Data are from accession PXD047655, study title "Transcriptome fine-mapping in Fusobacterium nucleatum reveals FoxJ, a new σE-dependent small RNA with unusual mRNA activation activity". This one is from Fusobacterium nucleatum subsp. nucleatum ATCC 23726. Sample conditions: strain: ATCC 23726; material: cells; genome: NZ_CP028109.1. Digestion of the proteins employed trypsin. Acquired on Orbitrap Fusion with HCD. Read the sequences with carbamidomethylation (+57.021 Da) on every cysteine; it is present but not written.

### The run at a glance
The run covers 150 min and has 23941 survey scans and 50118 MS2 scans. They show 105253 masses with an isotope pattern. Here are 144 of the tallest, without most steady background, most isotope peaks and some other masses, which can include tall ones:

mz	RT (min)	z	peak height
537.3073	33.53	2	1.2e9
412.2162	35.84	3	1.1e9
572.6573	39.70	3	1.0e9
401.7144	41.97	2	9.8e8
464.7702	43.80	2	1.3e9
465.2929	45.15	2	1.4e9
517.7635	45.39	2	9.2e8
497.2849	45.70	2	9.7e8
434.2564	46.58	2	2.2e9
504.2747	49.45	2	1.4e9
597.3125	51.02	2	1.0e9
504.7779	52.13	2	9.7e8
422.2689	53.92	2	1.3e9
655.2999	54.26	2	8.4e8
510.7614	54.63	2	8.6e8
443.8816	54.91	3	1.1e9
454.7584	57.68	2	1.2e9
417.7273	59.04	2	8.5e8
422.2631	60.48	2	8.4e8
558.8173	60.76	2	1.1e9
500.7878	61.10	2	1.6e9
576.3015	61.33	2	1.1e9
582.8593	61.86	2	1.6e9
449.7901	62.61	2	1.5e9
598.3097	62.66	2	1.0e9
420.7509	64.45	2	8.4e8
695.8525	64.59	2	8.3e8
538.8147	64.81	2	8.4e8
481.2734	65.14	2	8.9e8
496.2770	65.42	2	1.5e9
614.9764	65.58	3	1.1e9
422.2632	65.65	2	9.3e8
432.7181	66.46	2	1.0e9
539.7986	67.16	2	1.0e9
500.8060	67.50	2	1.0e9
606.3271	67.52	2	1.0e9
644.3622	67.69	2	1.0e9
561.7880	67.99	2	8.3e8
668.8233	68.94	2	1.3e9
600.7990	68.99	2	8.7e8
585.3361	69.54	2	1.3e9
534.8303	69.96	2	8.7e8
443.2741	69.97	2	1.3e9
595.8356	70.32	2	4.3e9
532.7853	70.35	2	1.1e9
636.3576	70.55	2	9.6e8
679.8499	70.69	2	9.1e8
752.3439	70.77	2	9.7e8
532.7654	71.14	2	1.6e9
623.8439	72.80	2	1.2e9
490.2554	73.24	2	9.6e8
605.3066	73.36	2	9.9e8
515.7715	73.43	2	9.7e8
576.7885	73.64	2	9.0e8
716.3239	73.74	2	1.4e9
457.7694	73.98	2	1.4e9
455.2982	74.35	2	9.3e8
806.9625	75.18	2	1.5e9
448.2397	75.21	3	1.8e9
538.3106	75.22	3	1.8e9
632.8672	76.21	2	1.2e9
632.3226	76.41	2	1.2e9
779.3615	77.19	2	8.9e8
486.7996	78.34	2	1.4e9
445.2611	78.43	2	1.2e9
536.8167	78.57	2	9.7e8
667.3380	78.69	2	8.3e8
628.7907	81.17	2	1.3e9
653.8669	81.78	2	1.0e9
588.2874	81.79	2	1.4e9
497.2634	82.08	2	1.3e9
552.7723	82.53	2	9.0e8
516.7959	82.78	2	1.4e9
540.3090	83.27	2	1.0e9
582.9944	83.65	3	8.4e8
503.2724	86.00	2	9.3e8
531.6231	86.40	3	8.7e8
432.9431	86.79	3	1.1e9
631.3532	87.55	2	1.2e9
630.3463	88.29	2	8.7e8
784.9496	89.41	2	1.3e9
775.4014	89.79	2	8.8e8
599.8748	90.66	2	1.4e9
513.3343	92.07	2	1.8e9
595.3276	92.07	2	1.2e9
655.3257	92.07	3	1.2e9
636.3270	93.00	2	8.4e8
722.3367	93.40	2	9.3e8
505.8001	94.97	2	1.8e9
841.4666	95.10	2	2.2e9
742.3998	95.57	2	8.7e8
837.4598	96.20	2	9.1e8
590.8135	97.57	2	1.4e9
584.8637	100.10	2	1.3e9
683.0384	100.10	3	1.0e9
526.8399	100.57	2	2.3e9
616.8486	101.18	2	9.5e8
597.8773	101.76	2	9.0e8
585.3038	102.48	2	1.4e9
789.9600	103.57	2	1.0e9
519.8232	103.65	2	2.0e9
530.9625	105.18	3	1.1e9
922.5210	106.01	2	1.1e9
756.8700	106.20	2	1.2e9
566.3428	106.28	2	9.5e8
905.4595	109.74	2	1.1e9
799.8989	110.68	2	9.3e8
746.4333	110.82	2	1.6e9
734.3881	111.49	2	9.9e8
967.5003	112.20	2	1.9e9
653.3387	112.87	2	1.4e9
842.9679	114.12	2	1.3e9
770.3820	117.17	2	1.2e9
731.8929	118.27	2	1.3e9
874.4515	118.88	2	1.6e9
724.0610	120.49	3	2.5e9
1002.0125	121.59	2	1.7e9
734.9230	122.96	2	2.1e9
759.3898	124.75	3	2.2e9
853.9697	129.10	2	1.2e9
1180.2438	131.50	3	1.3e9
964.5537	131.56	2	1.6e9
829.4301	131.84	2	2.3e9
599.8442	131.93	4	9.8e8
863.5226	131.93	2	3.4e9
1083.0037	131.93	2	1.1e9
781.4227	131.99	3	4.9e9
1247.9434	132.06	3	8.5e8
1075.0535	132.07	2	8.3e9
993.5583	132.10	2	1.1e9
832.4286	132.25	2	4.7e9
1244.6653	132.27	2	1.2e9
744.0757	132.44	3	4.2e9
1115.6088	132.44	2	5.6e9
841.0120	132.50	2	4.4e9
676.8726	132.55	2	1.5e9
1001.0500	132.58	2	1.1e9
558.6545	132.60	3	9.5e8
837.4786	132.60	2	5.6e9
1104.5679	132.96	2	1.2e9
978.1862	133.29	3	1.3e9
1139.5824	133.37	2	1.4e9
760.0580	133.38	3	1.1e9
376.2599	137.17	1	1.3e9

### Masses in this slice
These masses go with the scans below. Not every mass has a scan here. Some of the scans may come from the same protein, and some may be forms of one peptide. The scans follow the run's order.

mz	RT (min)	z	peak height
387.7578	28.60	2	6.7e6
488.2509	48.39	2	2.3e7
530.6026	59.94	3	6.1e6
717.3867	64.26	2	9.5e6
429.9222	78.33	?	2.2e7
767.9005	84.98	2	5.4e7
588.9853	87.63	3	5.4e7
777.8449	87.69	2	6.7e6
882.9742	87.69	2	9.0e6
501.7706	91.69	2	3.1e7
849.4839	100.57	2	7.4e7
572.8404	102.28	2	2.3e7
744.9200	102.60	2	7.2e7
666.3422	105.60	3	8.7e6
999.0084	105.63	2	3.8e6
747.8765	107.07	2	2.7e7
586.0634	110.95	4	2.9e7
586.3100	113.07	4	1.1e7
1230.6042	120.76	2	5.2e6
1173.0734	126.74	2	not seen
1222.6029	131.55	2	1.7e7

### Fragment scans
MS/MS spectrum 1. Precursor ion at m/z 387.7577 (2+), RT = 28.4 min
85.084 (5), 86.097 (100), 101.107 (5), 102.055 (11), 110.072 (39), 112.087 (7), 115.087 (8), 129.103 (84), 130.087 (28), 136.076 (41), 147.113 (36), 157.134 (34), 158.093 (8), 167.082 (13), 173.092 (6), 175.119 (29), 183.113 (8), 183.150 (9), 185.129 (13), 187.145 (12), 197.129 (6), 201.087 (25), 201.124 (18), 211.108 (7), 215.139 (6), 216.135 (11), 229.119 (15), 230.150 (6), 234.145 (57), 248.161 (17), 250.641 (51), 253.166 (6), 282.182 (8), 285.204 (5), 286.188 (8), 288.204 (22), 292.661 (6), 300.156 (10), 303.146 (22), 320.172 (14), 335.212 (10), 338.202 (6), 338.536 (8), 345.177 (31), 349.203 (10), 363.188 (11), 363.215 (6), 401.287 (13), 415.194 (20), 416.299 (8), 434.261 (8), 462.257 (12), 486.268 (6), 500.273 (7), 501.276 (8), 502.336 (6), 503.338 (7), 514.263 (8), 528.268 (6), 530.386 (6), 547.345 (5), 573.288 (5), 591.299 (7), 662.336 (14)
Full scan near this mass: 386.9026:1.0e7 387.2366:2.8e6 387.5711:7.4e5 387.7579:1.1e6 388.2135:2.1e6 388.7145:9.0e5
Fragment assignments:
mz,ion
86.097,imm. L/I
101.107,a1
129.103,y1-H2O
130.087,y1-NH3
147.113,y1
230.150,y2-H2O
248.161,y2
434.261,y4
547.345,y5
Top candidate: KVISVTK
Probability: 95%
Protein: DNA polymerase III, beta subunit (dnaN, D5RAM5)
Apparently also in the isolation window: LAEVESK [z=2] - b2 185.129, y2 234.145, y3 363.188, y4 462.257, y5 591.299, y6 662.336

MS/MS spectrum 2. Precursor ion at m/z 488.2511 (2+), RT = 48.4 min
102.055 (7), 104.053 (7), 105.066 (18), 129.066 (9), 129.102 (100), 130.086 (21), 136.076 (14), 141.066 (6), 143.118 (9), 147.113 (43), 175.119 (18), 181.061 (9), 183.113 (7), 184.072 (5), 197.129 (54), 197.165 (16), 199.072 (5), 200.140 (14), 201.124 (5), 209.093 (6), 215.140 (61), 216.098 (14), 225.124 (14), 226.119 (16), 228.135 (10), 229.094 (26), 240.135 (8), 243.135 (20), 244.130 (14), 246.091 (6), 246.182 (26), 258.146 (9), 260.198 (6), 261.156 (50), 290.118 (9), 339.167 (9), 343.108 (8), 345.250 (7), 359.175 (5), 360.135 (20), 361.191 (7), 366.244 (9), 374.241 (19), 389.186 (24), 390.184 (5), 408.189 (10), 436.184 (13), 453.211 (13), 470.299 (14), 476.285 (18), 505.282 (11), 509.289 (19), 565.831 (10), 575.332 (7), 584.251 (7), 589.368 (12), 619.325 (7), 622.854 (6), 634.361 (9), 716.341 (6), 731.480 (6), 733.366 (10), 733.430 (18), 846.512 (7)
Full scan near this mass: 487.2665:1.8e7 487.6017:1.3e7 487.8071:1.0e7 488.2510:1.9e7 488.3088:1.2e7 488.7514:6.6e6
Fragment assignments:
mz,ion
102.055,a1
104.053,imm. M
129.102,y1-H2O
130.086,y1-NH3
147.113,y1
215.140,a2
225.124,b2-H2O
243.135,b2
244.130,y2-NH3
261.156,y2
339.167,b3-H2O
359.175,internal NMI
360.135,internal NNM
374.241,y3
453.211,b4-H2O
505.282,y4
584.251,b5-H2O
619.325,y5
716.341,y6-NH3
733.366,y6
Top candidate: ELNNMINK
Probability: 99%
Protein: DNA polymerase III, beta subunit (dnaN, D5RAM5)
Apparently also in the isolation window: KIVSAMVVK [z=2] - y2 246.182, y3 345.250, y6 634.361, y7 733.430, y8 846.512

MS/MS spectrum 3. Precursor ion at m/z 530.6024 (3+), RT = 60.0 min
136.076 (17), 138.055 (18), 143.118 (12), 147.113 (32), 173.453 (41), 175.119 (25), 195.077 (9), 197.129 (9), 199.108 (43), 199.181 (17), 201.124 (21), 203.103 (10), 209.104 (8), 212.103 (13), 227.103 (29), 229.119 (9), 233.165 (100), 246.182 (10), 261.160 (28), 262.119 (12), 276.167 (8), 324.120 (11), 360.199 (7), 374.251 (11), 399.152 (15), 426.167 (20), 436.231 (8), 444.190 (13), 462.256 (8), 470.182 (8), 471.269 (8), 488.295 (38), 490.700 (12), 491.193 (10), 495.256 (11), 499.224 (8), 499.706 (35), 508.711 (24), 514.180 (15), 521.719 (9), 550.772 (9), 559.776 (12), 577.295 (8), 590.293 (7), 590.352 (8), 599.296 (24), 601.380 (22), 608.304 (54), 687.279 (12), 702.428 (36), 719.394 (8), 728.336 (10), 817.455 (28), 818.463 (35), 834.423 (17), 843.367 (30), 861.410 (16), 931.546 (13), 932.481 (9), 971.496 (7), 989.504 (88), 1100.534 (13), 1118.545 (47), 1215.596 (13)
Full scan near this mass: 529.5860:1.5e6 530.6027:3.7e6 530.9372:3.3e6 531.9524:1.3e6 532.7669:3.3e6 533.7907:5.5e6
Fragment assignments:
mz,ion
147.113,y1
199.108,internal PE-CO
212.103,internal NP
227.103,internal PE
233.165,a2
261.160,b2
262.119,internal FN
374.251,y3
399.152,internal PEGD
471.269,y4-NH3
488.295,y4
495.256,y9++
514.180,internal PEGDD
550.772,y10-H2O++
559.776,y10++
599.296,y11-H2O++
601.380,y5
608.304,y11++
702.428,y6
817.455,y7
932.481,y8
971.496,y9-H2O
989.504,y9
1100.534,y10-H2O
1118.545,y10
1215.596,y11
Top candidate: LFNPEGDDTLNARK
Probability: 99%
Protein: Ribonucleoside-diphosphate reductase subunit beta (nrdB, D5RET1)

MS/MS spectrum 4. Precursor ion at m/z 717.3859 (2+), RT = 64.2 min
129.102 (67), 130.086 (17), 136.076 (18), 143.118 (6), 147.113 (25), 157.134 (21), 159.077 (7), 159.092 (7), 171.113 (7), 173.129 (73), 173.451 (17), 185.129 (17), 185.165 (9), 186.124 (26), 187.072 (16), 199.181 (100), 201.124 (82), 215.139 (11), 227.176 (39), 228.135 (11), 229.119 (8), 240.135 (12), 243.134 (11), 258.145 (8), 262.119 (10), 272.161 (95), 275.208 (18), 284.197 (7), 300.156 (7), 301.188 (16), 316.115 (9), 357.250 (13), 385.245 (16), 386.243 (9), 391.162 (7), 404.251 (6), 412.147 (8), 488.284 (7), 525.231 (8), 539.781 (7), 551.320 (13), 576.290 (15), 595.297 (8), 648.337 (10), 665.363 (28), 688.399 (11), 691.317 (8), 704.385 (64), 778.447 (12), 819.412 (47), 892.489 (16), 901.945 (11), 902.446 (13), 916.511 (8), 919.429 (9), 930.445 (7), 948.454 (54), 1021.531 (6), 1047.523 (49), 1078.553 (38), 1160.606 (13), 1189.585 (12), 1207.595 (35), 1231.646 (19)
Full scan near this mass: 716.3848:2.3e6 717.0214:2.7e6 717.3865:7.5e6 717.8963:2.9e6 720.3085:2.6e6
Fragment assignments:
mz,ion
129.102,y1-H2O
130.086,y1-NH3
147.113,y1
199.181,a2
227.176,b2
275.208,y2
300.156,internal LEG
316.115,internal EGE
386.243,y3-H2O
391.162,internal NFE
404.251,y3
539.781,y9++
551.320,y4
595.297,y10-H2O++
648.337,y5-NH3
665.363,y5
778.447,y6
892.489,y7
1021.531,y8
1078.553,y9
1189.585,y10-H2O
1207.595,y10
Top candidate: LLEGENINFEKK
Probability: 99%
Protein: DNA polymerase III, beta subunit (dnaN, D5RAM5)
Apparently also in the isolation window: VAGKYEVSLNNIK [z=2] - b2 171.113, b3 228.135, y4 488.284, y6 688.399, y8 916.511

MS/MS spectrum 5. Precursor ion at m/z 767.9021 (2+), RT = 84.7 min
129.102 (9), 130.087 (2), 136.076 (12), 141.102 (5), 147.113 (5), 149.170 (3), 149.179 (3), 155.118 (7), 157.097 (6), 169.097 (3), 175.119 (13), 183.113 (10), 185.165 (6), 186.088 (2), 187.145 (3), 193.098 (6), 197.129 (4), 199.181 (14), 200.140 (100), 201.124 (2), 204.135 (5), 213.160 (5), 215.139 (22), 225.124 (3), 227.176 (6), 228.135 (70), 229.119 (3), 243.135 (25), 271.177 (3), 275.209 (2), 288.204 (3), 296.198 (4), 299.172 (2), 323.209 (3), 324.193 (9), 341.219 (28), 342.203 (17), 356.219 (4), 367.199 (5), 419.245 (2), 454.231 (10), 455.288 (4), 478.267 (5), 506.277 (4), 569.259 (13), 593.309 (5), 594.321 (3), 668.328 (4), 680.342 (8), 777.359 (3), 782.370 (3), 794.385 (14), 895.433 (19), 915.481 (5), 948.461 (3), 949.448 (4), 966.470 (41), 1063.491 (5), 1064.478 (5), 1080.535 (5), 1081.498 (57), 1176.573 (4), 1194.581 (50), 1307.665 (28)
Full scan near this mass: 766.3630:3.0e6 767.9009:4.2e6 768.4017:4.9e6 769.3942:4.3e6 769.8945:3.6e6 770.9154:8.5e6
Fragment assignments:
mz,ion
175.119,y1
199.181,internal II-CO
200.140,a2
201.124,internal ID-CO
227.176,internal II
228.135,b2
229.119,internal ID
271.177,y2-NH3
288.204,y2
323.209,b3-H2O
324.193,b3-NH3
341.219,b3
342.203,internal IID
419.245,y3
455.288,internal IIID
506.277,y4
593.309,y5
680.342,y6
777.359,y7-NH3
794.385,y7
895.433,y8
948.461,y9-H2O
949.448,y9-NH3
966.470,y9
1063.491,y10-H2O
1064.478,y10-NH3
1081.498,y10
1176.573,y11-H2O
1194.581,y11
1307.665,y12
Top candidate: NIIIDATNSSSMLR
Probability: 99%
Protein: DNA polymerase III, beta subunit (dnaN, D5RAM5)

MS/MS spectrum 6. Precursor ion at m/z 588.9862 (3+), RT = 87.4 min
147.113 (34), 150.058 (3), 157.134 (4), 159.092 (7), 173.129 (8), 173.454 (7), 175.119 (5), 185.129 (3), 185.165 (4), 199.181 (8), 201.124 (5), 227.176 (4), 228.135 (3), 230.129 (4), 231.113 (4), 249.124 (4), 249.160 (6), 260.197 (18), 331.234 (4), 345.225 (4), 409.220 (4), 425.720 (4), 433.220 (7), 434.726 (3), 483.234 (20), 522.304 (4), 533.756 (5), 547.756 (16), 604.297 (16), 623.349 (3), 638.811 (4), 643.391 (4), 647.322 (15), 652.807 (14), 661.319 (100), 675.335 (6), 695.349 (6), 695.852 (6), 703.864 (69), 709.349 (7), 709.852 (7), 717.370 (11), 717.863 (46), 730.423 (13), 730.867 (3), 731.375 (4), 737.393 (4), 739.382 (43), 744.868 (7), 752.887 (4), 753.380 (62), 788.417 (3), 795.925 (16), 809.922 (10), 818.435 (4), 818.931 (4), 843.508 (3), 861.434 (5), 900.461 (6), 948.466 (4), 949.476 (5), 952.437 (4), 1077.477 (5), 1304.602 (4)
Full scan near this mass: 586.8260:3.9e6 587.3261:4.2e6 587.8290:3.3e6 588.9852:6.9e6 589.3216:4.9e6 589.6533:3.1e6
Fragment assignments:
mz,ion
147.113,y1
157.134,internal LA-CO
185.129,internal LA
228.135,internal LN
260.197,y2
331.234,y3
425.720,b6++
433.220,b3
483.234,b7++
547.756,b8++
604.297,b9++
652.807,b10-NH3++
661.319,b10++
709.349,b11-NH3++
709.852,b11-NH3++ 13C
717.863,b11++
744.868,b12-NH3++
753.380,b12++
795.925,y13-H2O++
809.922,b13++
1077.477,b8-NH3
1304.602,b10-NH3
Top candidate: RFEFNRDELNLALK
Probability: 99%
Protein: DNA polymerase III, beta subunit (dnaN, D5RAM5)

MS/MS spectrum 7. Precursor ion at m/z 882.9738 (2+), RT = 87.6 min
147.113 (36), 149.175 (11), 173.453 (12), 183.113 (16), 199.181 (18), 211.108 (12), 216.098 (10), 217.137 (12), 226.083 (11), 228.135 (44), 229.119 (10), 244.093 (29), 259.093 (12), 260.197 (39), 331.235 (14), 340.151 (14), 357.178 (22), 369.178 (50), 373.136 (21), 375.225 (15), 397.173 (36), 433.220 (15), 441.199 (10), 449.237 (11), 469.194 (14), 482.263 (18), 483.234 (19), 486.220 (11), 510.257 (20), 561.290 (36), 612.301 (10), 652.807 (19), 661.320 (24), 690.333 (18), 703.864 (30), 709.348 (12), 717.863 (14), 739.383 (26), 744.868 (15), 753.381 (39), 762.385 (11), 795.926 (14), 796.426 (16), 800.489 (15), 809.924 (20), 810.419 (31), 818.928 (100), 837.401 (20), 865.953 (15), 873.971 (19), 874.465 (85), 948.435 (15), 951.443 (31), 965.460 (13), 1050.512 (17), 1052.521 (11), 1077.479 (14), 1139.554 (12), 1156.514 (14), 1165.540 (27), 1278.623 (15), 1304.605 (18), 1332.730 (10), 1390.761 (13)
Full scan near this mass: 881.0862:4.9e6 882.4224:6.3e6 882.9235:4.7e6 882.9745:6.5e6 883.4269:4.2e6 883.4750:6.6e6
The same neutral mass as scan 6, in a different charge state and at about the same time. The peaks in common include that scan's b7++, b10++, b11++, b12++, b13++, y1, y2 and y3.
Fragment assignments:
mz,ion
147.113,y1
260.197,y2
331.235,y3
433.220,b3
483.234,b7++
652.807,b10-NH3++
661.320,b10++
709.348,b11-NH3++
717.863,b11++
744.868,b12-NH3++
753.381,b12++
795.926,y13-H2O++
796.426,y13-H2O++ 13C
800.489,y7
809.924,b13++
810.419,b13++ 13C
873.971,parent-H2O++
874.465,parent-NH3++
948.435,b7-NH3
965.460,b7
1077.479,b8-NH3
1304.605,b10-NH3
1332.730,y11
Top candidate: RFEFNRDELNLALK
Probability: 90%
Protein: DNA polymerase III, beta subunit (dnaN, D5RAM5)
Apparently also in the isolation window: INEELDVNFEGEDLK [z=2] - b2 228.135, b3 357.178, y3 375.225, b4 486.220, y5 561.290, y6 690.333, y7 837.401, y8 951.443, y9 1050.512, y10 1165.540, y11 1278.623

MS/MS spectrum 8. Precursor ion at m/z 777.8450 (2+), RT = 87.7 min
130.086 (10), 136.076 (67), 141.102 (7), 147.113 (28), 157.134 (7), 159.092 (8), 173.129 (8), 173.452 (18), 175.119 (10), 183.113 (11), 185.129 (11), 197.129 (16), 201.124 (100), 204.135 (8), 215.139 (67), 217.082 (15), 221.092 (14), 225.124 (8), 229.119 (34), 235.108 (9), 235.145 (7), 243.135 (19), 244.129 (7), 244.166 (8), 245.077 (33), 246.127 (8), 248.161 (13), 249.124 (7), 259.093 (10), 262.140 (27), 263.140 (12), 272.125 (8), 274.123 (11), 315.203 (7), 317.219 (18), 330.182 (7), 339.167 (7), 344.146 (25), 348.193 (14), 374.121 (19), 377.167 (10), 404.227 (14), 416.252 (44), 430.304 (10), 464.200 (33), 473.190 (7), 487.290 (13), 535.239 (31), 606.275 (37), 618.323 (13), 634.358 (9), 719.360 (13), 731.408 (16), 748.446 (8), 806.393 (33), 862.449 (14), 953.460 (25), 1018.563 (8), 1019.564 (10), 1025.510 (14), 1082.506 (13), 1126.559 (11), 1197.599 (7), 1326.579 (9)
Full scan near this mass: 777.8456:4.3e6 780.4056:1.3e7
Fragment assignments:
mz,ion
130.086,y1-NH3
147.113,y1
201.124,a2
229.119,b2
244.129,y2-H2O
262.140,y2
330.182,internal FSL-H2O
344.146,b3
348.193,internal FSL
374.121,internal DEE
377.167,y3
464.200,y4
473.190,b4
535.239,y5
606.275,y6
719.360,y7
806.393,y8
953.460,y9
1082.506,y10
1326.579,y12
Top candidate: DLDEEFSLAASDDK
Probability: 99%
Protein: DNA polymerase III, beta subunit (dnaN, D5RAM5)
Apparently also in the isolation window: EIYGADGVIFAPATK [z=2] - b2 243.135, y2 248.161, y4 416.252, y5 487.290, y6 634.358, y10 1018.563

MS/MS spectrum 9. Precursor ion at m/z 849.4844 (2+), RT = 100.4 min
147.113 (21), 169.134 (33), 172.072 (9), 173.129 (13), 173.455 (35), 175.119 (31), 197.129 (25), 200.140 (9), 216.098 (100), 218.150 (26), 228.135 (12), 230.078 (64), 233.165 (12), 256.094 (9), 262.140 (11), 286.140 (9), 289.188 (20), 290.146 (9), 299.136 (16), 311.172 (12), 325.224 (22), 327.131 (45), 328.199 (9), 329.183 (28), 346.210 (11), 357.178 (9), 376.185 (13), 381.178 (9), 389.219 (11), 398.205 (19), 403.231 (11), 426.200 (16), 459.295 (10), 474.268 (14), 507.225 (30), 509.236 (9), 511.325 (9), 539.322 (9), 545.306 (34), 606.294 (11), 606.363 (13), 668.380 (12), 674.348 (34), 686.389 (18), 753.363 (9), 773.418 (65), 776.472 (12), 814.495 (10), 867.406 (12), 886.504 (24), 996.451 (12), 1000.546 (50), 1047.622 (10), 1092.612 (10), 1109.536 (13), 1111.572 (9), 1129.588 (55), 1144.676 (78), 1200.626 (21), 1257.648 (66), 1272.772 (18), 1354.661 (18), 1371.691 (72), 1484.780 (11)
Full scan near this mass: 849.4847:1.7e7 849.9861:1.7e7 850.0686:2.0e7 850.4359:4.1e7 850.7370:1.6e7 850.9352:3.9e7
Fragment assignments:
mz,ion
147.113,y1
200.140,y2-H2O
218.150,y2
230.078,b2
299.136,a3
311.172,internal NPV
325.224,internal PVK
327.131,b3
328.199,y3-H2O
329.183,y3-NH3
346.210,y3
389.219,internal FIQ
398.205,a4
426.200,b4
459.295,y4
539.322,internal PSLAGL
606.363,y5
776.472,y7
1047.622,y10
1092.612,b11
1144.676,y11
1272.772,y12
Top candidate: DNPVKPSLAGLFIQAK
Probability: 99%
Protein: DNA polymerase III, beta subunit (dnaN, D5RAM5)
Apparently also in the isolation window: TNINGAENIVEAAIDR [z=2] - y1 175.119, b2 216.098, y2 290.146, y3 403.231, y4 474.268, y5 545.306, y6 674.348, y7 773.418, y8 886.504, y9 1000.546, y10 1129.588, y11 1200.626, y12 1257.648, y13 1371.691, y14 1484.780

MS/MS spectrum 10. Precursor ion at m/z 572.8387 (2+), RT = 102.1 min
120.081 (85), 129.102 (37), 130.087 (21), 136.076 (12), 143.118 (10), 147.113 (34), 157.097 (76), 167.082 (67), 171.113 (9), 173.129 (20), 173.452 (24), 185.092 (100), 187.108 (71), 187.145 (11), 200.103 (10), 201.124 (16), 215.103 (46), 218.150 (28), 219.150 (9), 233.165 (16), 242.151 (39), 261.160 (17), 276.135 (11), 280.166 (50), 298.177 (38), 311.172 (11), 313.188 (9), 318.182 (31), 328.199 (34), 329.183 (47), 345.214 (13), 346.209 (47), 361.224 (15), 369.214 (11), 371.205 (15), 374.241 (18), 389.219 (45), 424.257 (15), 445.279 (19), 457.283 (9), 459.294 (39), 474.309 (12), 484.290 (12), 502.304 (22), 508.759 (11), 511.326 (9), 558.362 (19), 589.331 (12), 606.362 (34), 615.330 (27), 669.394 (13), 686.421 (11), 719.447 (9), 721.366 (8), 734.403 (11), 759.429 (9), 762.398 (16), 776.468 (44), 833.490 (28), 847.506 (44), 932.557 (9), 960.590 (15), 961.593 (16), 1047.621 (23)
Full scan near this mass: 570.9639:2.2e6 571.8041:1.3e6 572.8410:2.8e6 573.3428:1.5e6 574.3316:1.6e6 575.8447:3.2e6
Compared with scan 9, this peptide measures about 553.29 Da lighter. Shared peaks include scan 9's y1, y2, y3, y4, y5, y7 and y10.
Fragment assignments:
mz,ion
120.081,imm. F
129.102,y1-H2O
130.087,y1-NH3
143.118,internal GL-CO
147.113,y1
157.097,a2
167.082,b2-H2O
171.113,internal GL
185.092,b2
200.103,internal QA
201.124,y2-NH3
218.150,y2
233.165,internal LF-CO
242.151,internal IQ
261.160,internal LF
280.166,b3-H2O
298.177,b3
313.188,internal IQA
318.182,internal GLF
328.199,y3-H2O
329.183,y3-NH3
346.209,y3
369.214,b4
389.219,internal FIQ
424.257,y8++
459.294,y4
502.304,internal LFIQ
589.331,y5-NH3
606.362,y5
719.447,y6
776.468,y7
847.506,y8
960.590,y9
961.593,y9 13C
1047.621,y10
Top candidate: PSLAGLFIQAK
Probability: 99%
Protein: DNA polymerase III, beta subunit (dnaN, D5RAM5)

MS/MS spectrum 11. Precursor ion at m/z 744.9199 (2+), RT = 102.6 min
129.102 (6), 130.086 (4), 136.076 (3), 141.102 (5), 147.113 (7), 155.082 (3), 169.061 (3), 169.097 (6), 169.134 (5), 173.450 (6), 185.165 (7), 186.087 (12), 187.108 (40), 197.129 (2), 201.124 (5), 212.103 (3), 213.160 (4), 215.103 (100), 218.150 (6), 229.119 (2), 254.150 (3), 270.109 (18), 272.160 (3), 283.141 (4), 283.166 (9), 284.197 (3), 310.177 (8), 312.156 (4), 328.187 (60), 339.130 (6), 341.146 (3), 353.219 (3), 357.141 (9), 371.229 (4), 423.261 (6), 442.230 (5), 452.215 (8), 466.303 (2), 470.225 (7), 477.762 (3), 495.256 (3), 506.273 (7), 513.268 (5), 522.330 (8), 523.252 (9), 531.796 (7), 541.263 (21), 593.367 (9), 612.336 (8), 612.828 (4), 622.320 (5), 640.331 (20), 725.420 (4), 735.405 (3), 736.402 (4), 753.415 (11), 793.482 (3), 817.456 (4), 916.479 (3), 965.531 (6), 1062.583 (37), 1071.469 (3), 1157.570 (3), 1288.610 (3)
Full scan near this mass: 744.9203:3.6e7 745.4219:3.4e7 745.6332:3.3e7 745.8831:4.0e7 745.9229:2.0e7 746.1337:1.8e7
Fragment assignments:
mz,ion
129.102,y1-H2O
130.086,y1-NH3
136.076,imm. Y
147.113,y1
155.082,internal PG
169.134,internal VP-CO
185.165,internal VL-CO
187.108,a2
197.129,internal VP
201.124,internal SI
213.160,internal VL
215.103,b2
254.150,internal VPG
270.109,internal PGD
272.160,internal SIA
284.197,internal IAV
310.177,y2
328.187,b3
357.141,internal PGDS
371.229,internal SIAV
423.261,y3
470.225,internal PGDSI
522.330,y4
531.796,y10++
541.263,internal PGDSIA
593.367,y5
736.402,parent-NH3++
793.482,y7
965.531,y9
1062.583,y10
Top candidate: DVLVPGDSIAVLYK
Probability: 70%
Other candidates: DVLVPGDSIAVIYK (25%)
The sequence fits with Ile and with Leu.
Protein: DNA polymerase III, beta subunit (dnaN, D5RAM5)

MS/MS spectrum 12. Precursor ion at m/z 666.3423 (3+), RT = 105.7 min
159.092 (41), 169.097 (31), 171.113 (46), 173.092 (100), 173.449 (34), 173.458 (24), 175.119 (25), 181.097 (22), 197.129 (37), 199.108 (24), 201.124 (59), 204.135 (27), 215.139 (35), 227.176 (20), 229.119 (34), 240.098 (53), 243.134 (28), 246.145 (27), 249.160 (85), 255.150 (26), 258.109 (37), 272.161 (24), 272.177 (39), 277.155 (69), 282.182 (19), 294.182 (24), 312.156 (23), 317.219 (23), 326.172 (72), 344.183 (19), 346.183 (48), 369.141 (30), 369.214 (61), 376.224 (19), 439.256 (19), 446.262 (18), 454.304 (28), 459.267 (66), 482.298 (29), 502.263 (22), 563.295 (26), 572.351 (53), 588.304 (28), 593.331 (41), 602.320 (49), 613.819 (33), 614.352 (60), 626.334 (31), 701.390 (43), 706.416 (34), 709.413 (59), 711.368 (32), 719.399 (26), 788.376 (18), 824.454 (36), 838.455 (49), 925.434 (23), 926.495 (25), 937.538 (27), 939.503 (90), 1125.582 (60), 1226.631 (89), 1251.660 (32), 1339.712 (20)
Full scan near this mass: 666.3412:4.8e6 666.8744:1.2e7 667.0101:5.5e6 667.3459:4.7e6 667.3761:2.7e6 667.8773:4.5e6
Fragment assignments:
mz,ion
159.092,imm. W
173.092,b2
175.119,y1
272.161,b3
326.172,internal EIT-H2O
344.183,internal EIT
346.183,y3
459.267,y4
502.263,internal ITWT
563.295,y9++
572.351,y5
613.819,y10++
709.413,y6
838.455,y7
939.503,y8
1125.582,y9
1226.631,y10
1339.712,y11
Top candidate: TAVEQEITWTEHIIGNR
Probability: 99%
Protein: Ribonucleoside-diphosphate reductase subunit beta (nrdB, D5RET1)
Apparently also in the isolation window: GLNNDLLFELGK [z=2] - b2 171.113, y2 204.135, y3 317.219, y4 446.262, y5 593.331, y6 706.416

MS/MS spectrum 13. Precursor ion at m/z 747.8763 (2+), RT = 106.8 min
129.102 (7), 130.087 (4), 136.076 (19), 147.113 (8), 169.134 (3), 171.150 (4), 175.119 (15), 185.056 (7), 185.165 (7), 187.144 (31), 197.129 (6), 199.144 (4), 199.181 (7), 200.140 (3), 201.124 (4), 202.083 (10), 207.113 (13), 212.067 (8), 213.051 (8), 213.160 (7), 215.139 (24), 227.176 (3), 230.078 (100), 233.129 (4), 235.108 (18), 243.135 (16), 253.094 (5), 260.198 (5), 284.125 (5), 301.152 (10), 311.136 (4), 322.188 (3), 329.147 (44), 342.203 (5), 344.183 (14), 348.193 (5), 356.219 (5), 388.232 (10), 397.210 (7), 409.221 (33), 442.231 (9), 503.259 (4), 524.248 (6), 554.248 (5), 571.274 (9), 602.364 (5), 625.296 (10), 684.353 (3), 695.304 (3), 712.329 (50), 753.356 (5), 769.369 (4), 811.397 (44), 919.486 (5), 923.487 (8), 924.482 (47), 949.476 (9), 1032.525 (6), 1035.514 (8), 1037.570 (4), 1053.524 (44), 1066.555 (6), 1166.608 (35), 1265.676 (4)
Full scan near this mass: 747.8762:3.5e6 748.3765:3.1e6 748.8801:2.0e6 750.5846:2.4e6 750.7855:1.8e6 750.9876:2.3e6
Fragment assignments:
mz,ion
175.119,y1
185.165,internal VL-CO
202.083,a2
207.113,internal SF-CO
212.067,b2-H2O
213.051,b2-NH3
213.160,internal VL
215.139,internal LE-CO
230.078,b2
235.108,internal SF
243.135,internal LE
301.152,a3
311.136,b3-H2O
322.188,y2
329.147,b3
342.203,internal VLE
356.219,internal LEL
409.221,y3
442.231,b4
524.248,y4
554.248,b5-NH3
571.274,b5
625.296,y5
684.353,b6
695.304,y6-NH3
712.329,y6
811.397,y7
924.482,y8
1035.514,y9-H2O
1053.524,y9
1166.608,y10
1265.676,y11
Top candidate: DNVLELVSTDSFR
Probability: 99%
Protein: DNA polymerase III, beta subunit (dnaN, D5RAM5)
Apparently also in the isolation window: ETGYFEDVILQPVSYDGGVR [z=3] - y4 388.232, y5 503.259, y7 753.356, y9 949.476

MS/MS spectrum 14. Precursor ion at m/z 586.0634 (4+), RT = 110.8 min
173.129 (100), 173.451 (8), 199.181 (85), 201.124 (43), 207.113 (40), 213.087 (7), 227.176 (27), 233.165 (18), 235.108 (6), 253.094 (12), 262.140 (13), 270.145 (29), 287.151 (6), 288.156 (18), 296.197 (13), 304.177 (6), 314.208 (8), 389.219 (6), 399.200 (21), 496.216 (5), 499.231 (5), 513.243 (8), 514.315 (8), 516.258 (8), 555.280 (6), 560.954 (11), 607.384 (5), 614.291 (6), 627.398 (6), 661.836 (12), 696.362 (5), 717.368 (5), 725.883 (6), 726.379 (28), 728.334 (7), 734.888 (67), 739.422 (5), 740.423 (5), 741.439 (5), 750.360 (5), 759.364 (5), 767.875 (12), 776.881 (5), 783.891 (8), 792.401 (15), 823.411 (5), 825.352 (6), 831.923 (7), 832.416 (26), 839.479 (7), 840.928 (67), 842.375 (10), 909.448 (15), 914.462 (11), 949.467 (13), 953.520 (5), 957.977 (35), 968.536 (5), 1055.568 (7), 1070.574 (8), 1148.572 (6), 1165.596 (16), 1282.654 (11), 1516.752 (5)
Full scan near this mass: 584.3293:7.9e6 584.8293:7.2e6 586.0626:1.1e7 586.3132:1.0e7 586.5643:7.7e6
Fragment assignments:
mz,ion
173.129,internal LS-CO
199.181,a2
201.124,internal LS
207.113,internal SF-CO
213.087,internal PD
227.176,b2
235.108,internal SF
253.094,internal HD
262.140,y2
270.145,internal SLS-H2O
288.156,internal SLS
296.197,b3-H2O
304.177,internal FR
314.208,b3
399.200,y3
496.216,y4-NH3
513.243,y4
514.315,internal FRPL
516.258,internal PDFR
560.954,y14+++
614.291,y5
725.883,y12-H2O++
726.379,y12-NH3++
728.334,y6
734.888,y12++
783.891,y13-NH3++
792.401,y13++
825.352,y7-NH3
831.923,y14-H2O++
832.416,y14-NH3++
840.928,y14++
842.375,y7
914.462,y15++
949.467,y16-NH3++
957.977,y16++
1148.572,y10-NH3
1165.596,y10
Top candidate: LLSLSFPDFRPLINNTNHDK
Probability: 99%
Protein: DNA polymerase III, beta subunit (dnaN, D5RAM5)

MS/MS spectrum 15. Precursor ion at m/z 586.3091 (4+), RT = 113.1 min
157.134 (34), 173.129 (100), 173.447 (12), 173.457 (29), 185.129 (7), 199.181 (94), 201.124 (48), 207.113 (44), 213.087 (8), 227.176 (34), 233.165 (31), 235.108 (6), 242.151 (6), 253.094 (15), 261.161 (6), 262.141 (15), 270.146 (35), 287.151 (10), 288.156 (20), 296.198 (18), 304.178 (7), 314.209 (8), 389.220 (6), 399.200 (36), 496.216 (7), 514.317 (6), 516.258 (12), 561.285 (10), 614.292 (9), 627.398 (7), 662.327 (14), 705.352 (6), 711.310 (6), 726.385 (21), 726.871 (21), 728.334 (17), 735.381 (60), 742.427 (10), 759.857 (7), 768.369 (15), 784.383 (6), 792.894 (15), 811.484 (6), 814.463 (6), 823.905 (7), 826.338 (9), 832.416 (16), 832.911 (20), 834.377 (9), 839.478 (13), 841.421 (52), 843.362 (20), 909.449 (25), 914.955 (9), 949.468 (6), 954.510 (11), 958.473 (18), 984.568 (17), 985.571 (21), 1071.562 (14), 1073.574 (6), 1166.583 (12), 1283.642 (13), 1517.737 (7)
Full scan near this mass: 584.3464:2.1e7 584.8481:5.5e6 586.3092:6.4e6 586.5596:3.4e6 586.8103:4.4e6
Against scan 14, this peptide measures about 0.98 Da heavier. Recurring here: that scan's b2, b3, y2, y3, y5 and y6. Shifted by that mass, divided by the ion's charge: scan 14's y7 to 843.362, y10 to 1166.583, y12++ to 735.381, y13++ to 792.894, y14++ to 841.421.
Fragment assignments:
mz,ion
173.129,internal LS-CO
199.181,a2
201.124,internal LS
207.113,internal SF-CO
213.087,internal PD
227.176,b2
235.108,internal SF
253.094,internal HD
262.141,y2
270.146,internal SLS-H2O
288.156,internal SLS
296.198,b3-H2O
304.178,internal FR
314.209,b3
399.200,y3
496.216,y4-NH3
514.317,internal FRPL
516.258,internal PDFR
561.285,y14+++
614.292,y5
711.310,y6-NH3
726.871,y12-NH3++
728.334,y6
735.381,y12++
784.383,y13-NH3++
792.894,y13++
826.338,y7-NH3
832.416,y14-H2O++
832.911,y14-NH3++
841.421,y14++
843.362,y7
914.955,y15++
949.468,y16-H2O++
958.473,y16++
1166.583,y10
Top candidate: LLSLSFPDFRPLIN[+0.9840]NTNHDK
Probability: 95%
Protein: DNA polymerase III, beta subunit (dnaN, D5RAM5)

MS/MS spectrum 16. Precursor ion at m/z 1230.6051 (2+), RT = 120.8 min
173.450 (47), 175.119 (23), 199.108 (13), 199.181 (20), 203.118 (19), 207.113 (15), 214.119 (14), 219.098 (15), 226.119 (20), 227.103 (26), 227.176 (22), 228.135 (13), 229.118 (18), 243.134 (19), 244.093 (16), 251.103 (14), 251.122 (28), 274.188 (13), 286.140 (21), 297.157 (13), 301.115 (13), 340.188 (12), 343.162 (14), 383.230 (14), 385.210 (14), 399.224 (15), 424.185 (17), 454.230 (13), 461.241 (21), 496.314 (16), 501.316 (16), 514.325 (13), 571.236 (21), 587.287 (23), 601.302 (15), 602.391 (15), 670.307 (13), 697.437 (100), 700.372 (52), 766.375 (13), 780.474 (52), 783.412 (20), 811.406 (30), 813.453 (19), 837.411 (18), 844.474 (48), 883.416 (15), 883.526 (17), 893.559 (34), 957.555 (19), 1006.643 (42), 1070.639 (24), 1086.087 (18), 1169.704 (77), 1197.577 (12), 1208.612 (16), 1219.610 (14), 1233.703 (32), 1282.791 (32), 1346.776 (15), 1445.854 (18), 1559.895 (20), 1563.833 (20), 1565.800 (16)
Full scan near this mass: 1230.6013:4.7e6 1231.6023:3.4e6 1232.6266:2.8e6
Fragment assignments:
mz,ion
251.122,a2
274.188,y2
301.115,internal EGN
501.316,y4
697.437,y6
780.474,y7-CH4SO
844.474,y7
893.559,y8-CH4SO
957.555,y8
1006.643,y9-CH4SO
1070.639,y9
1169.704,y10-CH4SO
1233.703,y10
1282.791,y11-CH4SO
1346.776,y11
1445.854,y12-CH4SO
1559.895,y13-CH4SO
Top candidate: FMEEGNENYIYLIM[+15.9949]PVNIRV
Probability: 90%
Protein: DNA polymerase III, beta subunit (dnaN, D5RAM5)

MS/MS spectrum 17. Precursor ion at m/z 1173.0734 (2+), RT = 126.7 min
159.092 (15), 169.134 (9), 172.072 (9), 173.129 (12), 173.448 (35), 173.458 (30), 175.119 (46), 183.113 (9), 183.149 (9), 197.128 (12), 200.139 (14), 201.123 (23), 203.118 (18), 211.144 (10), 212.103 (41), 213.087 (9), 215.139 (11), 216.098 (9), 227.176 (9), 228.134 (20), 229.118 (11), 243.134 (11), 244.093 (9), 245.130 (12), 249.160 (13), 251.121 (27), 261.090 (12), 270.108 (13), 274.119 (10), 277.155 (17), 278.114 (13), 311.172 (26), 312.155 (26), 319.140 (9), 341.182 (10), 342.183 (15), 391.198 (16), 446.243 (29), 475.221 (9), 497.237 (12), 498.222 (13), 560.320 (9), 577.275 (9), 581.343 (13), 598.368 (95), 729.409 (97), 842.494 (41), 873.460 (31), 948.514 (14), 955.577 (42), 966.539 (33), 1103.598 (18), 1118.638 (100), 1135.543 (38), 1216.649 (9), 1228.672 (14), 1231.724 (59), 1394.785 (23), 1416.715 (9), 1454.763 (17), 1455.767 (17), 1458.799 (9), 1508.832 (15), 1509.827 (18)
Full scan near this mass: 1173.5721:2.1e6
Against scan 16, this peptide measures about 115.06 Da lighter. Shifted by that mass: that scan's y7 to 729.409 (y6 here), y8 to 842.494 (y7 here), y9 to 955.577 (y8 here), y10 to 1118.638 (y9 here), y11 to 1231.724 (y10 here).
Fragment assignments:
mz,ion
169.134,internal PV-CO
172.072,internal GN
175.119,y1
197.128,internal PV
200.139,internal NI-CO
216.098,internal NE-CO
227.176,internal LI
228.134,internal NI
244.093,internal NE
245.130,internal IM
249.160,internal YI-CO
251.121,a2
261.090,internal ME
277.155,internal YI
278.114,internal NY
311.172,internal PVN
342.183,internal IMP
391.198,internal NYI
581.343,y5-NH3
598.368,y5
729.409,y6
842.494,y7
955.577,y8
1118.638,y9
1231.724,y10
1394.785,y11
1508.832,y12
1509.827,y12 13C
Top candidate: FMEEGNENYIYLIMPVNIR
Probability: 99%
Protein: DNA polymerase III, beta subunit (dnaN, D5RAM5)

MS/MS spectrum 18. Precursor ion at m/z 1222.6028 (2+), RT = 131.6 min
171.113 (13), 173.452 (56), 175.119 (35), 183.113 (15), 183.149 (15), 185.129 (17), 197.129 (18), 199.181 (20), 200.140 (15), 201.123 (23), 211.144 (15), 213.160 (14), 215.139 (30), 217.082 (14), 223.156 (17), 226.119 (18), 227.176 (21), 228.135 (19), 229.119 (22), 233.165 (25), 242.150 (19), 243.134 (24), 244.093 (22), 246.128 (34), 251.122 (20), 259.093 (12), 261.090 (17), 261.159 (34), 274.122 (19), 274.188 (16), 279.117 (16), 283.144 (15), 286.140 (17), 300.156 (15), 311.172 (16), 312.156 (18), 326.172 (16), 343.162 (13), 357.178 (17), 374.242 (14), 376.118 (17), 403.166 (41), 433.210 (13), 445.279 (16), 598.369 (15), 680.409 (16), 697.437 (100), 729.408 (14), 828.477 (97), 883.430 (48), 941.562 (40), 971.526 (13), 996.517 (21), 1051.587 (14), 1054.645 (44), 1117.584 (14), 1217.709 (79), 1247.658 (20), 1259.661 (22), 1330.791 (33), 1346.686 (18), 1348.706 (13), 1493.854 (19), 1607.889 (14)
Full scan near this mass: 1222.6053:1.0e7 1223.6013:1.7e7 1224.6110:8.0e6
Against scan 16, this peptide measures about 16.00 Da lighter. Recurring here: that scan's y2 and y6. Moved by the same mass: that scan's y7 to 828.477, y8 to 941.562, y9 to 1054.645, y10 to 1217.709, y11 to 1330.791.
Fragment assignments:
mz,ion
251.122,a2
274.188,y2
279.117,b2
311.172,internal PVN
680.409,y6-NH3
697.437,y6
828.477,y7
941.562,y8
1054.645,y9
1217.709,y10
1330.791,y11
1493.854,y12
1607.889,y13
Top candidate: FMEEGNENYIYLIMPVNIRV
Probability: 99%
Protein: DNA polymerase III, beta subunit (dnaN, D5RAM5)

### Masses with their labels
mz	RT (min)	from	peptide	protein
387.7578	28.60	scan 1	KVISVTK	dnaN
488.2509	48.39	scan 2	ELNNMINK	dnaN
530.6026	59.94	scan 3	LFNPEGDDTLNARK	nrdB
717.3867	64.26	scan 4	LLEGENINFEKK	dnaN
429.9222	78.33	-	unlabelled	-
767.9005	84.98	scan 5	NIIIDATNSSSMLR	dnaN
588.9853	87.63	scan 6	RFEFNRDELNLALK	dnaN
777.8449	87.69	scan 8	DLDEEFSLAASDDK	dnaN
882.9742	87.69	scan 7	RFEFNRDELNLALK	dnaN
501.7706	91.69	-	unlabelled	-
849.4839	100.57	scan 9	DNPVKPSLAGLFIQAK	dnaN
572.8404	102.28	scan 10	PSLAGLFIQAK	dnaN
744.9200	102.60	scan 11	DVLVPGDSIAVLYK (I or L uncertain)	dnaN
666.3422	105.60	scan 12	TAVEQEITWTEHIIGNR	nrdB
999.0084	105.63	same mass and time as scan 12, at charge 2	TAVEQEITWTEHIIGNR	nrdB
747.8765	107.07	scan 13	DNVLELVSTDSFR	dnaN
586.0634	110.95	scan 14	LLSLSFPDFRPLINNTNHDK	dnaN
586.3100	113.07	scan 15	LLSLSFPDFRPLIN[+0.9840]NTNHDK	dnaN
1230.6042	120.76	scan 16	FMEEGNENYIYLIM[+15.9949]PVNIRV	dnaN
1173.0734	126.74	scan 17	FMEEGNENYIYLIMPVNIR	dnaN
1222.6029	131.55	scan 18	FMEEGNENYIYLIMPVNIRV	dnaN

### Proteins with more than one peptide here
- Scans 1, 2, 4, 5, 6, 7, 8, 9, 10, 11, 13, 14, 15, 16, 17 and 18: 13 peptides of DNA polymerase III, beta subunit (dnaN, D5RAM5). These scans cover residues 23-38, 80-91, 159-171, 178-199, 203-216, 230-270 and 331-364 of its 364 residues.
- Scans 3 and 12: 2 peptides of Ribonucleoside-diphosphate reductase subunit beta (nrdB, D5RET1). These scans cover residues 10-23 and 255-271 of its 348 residues.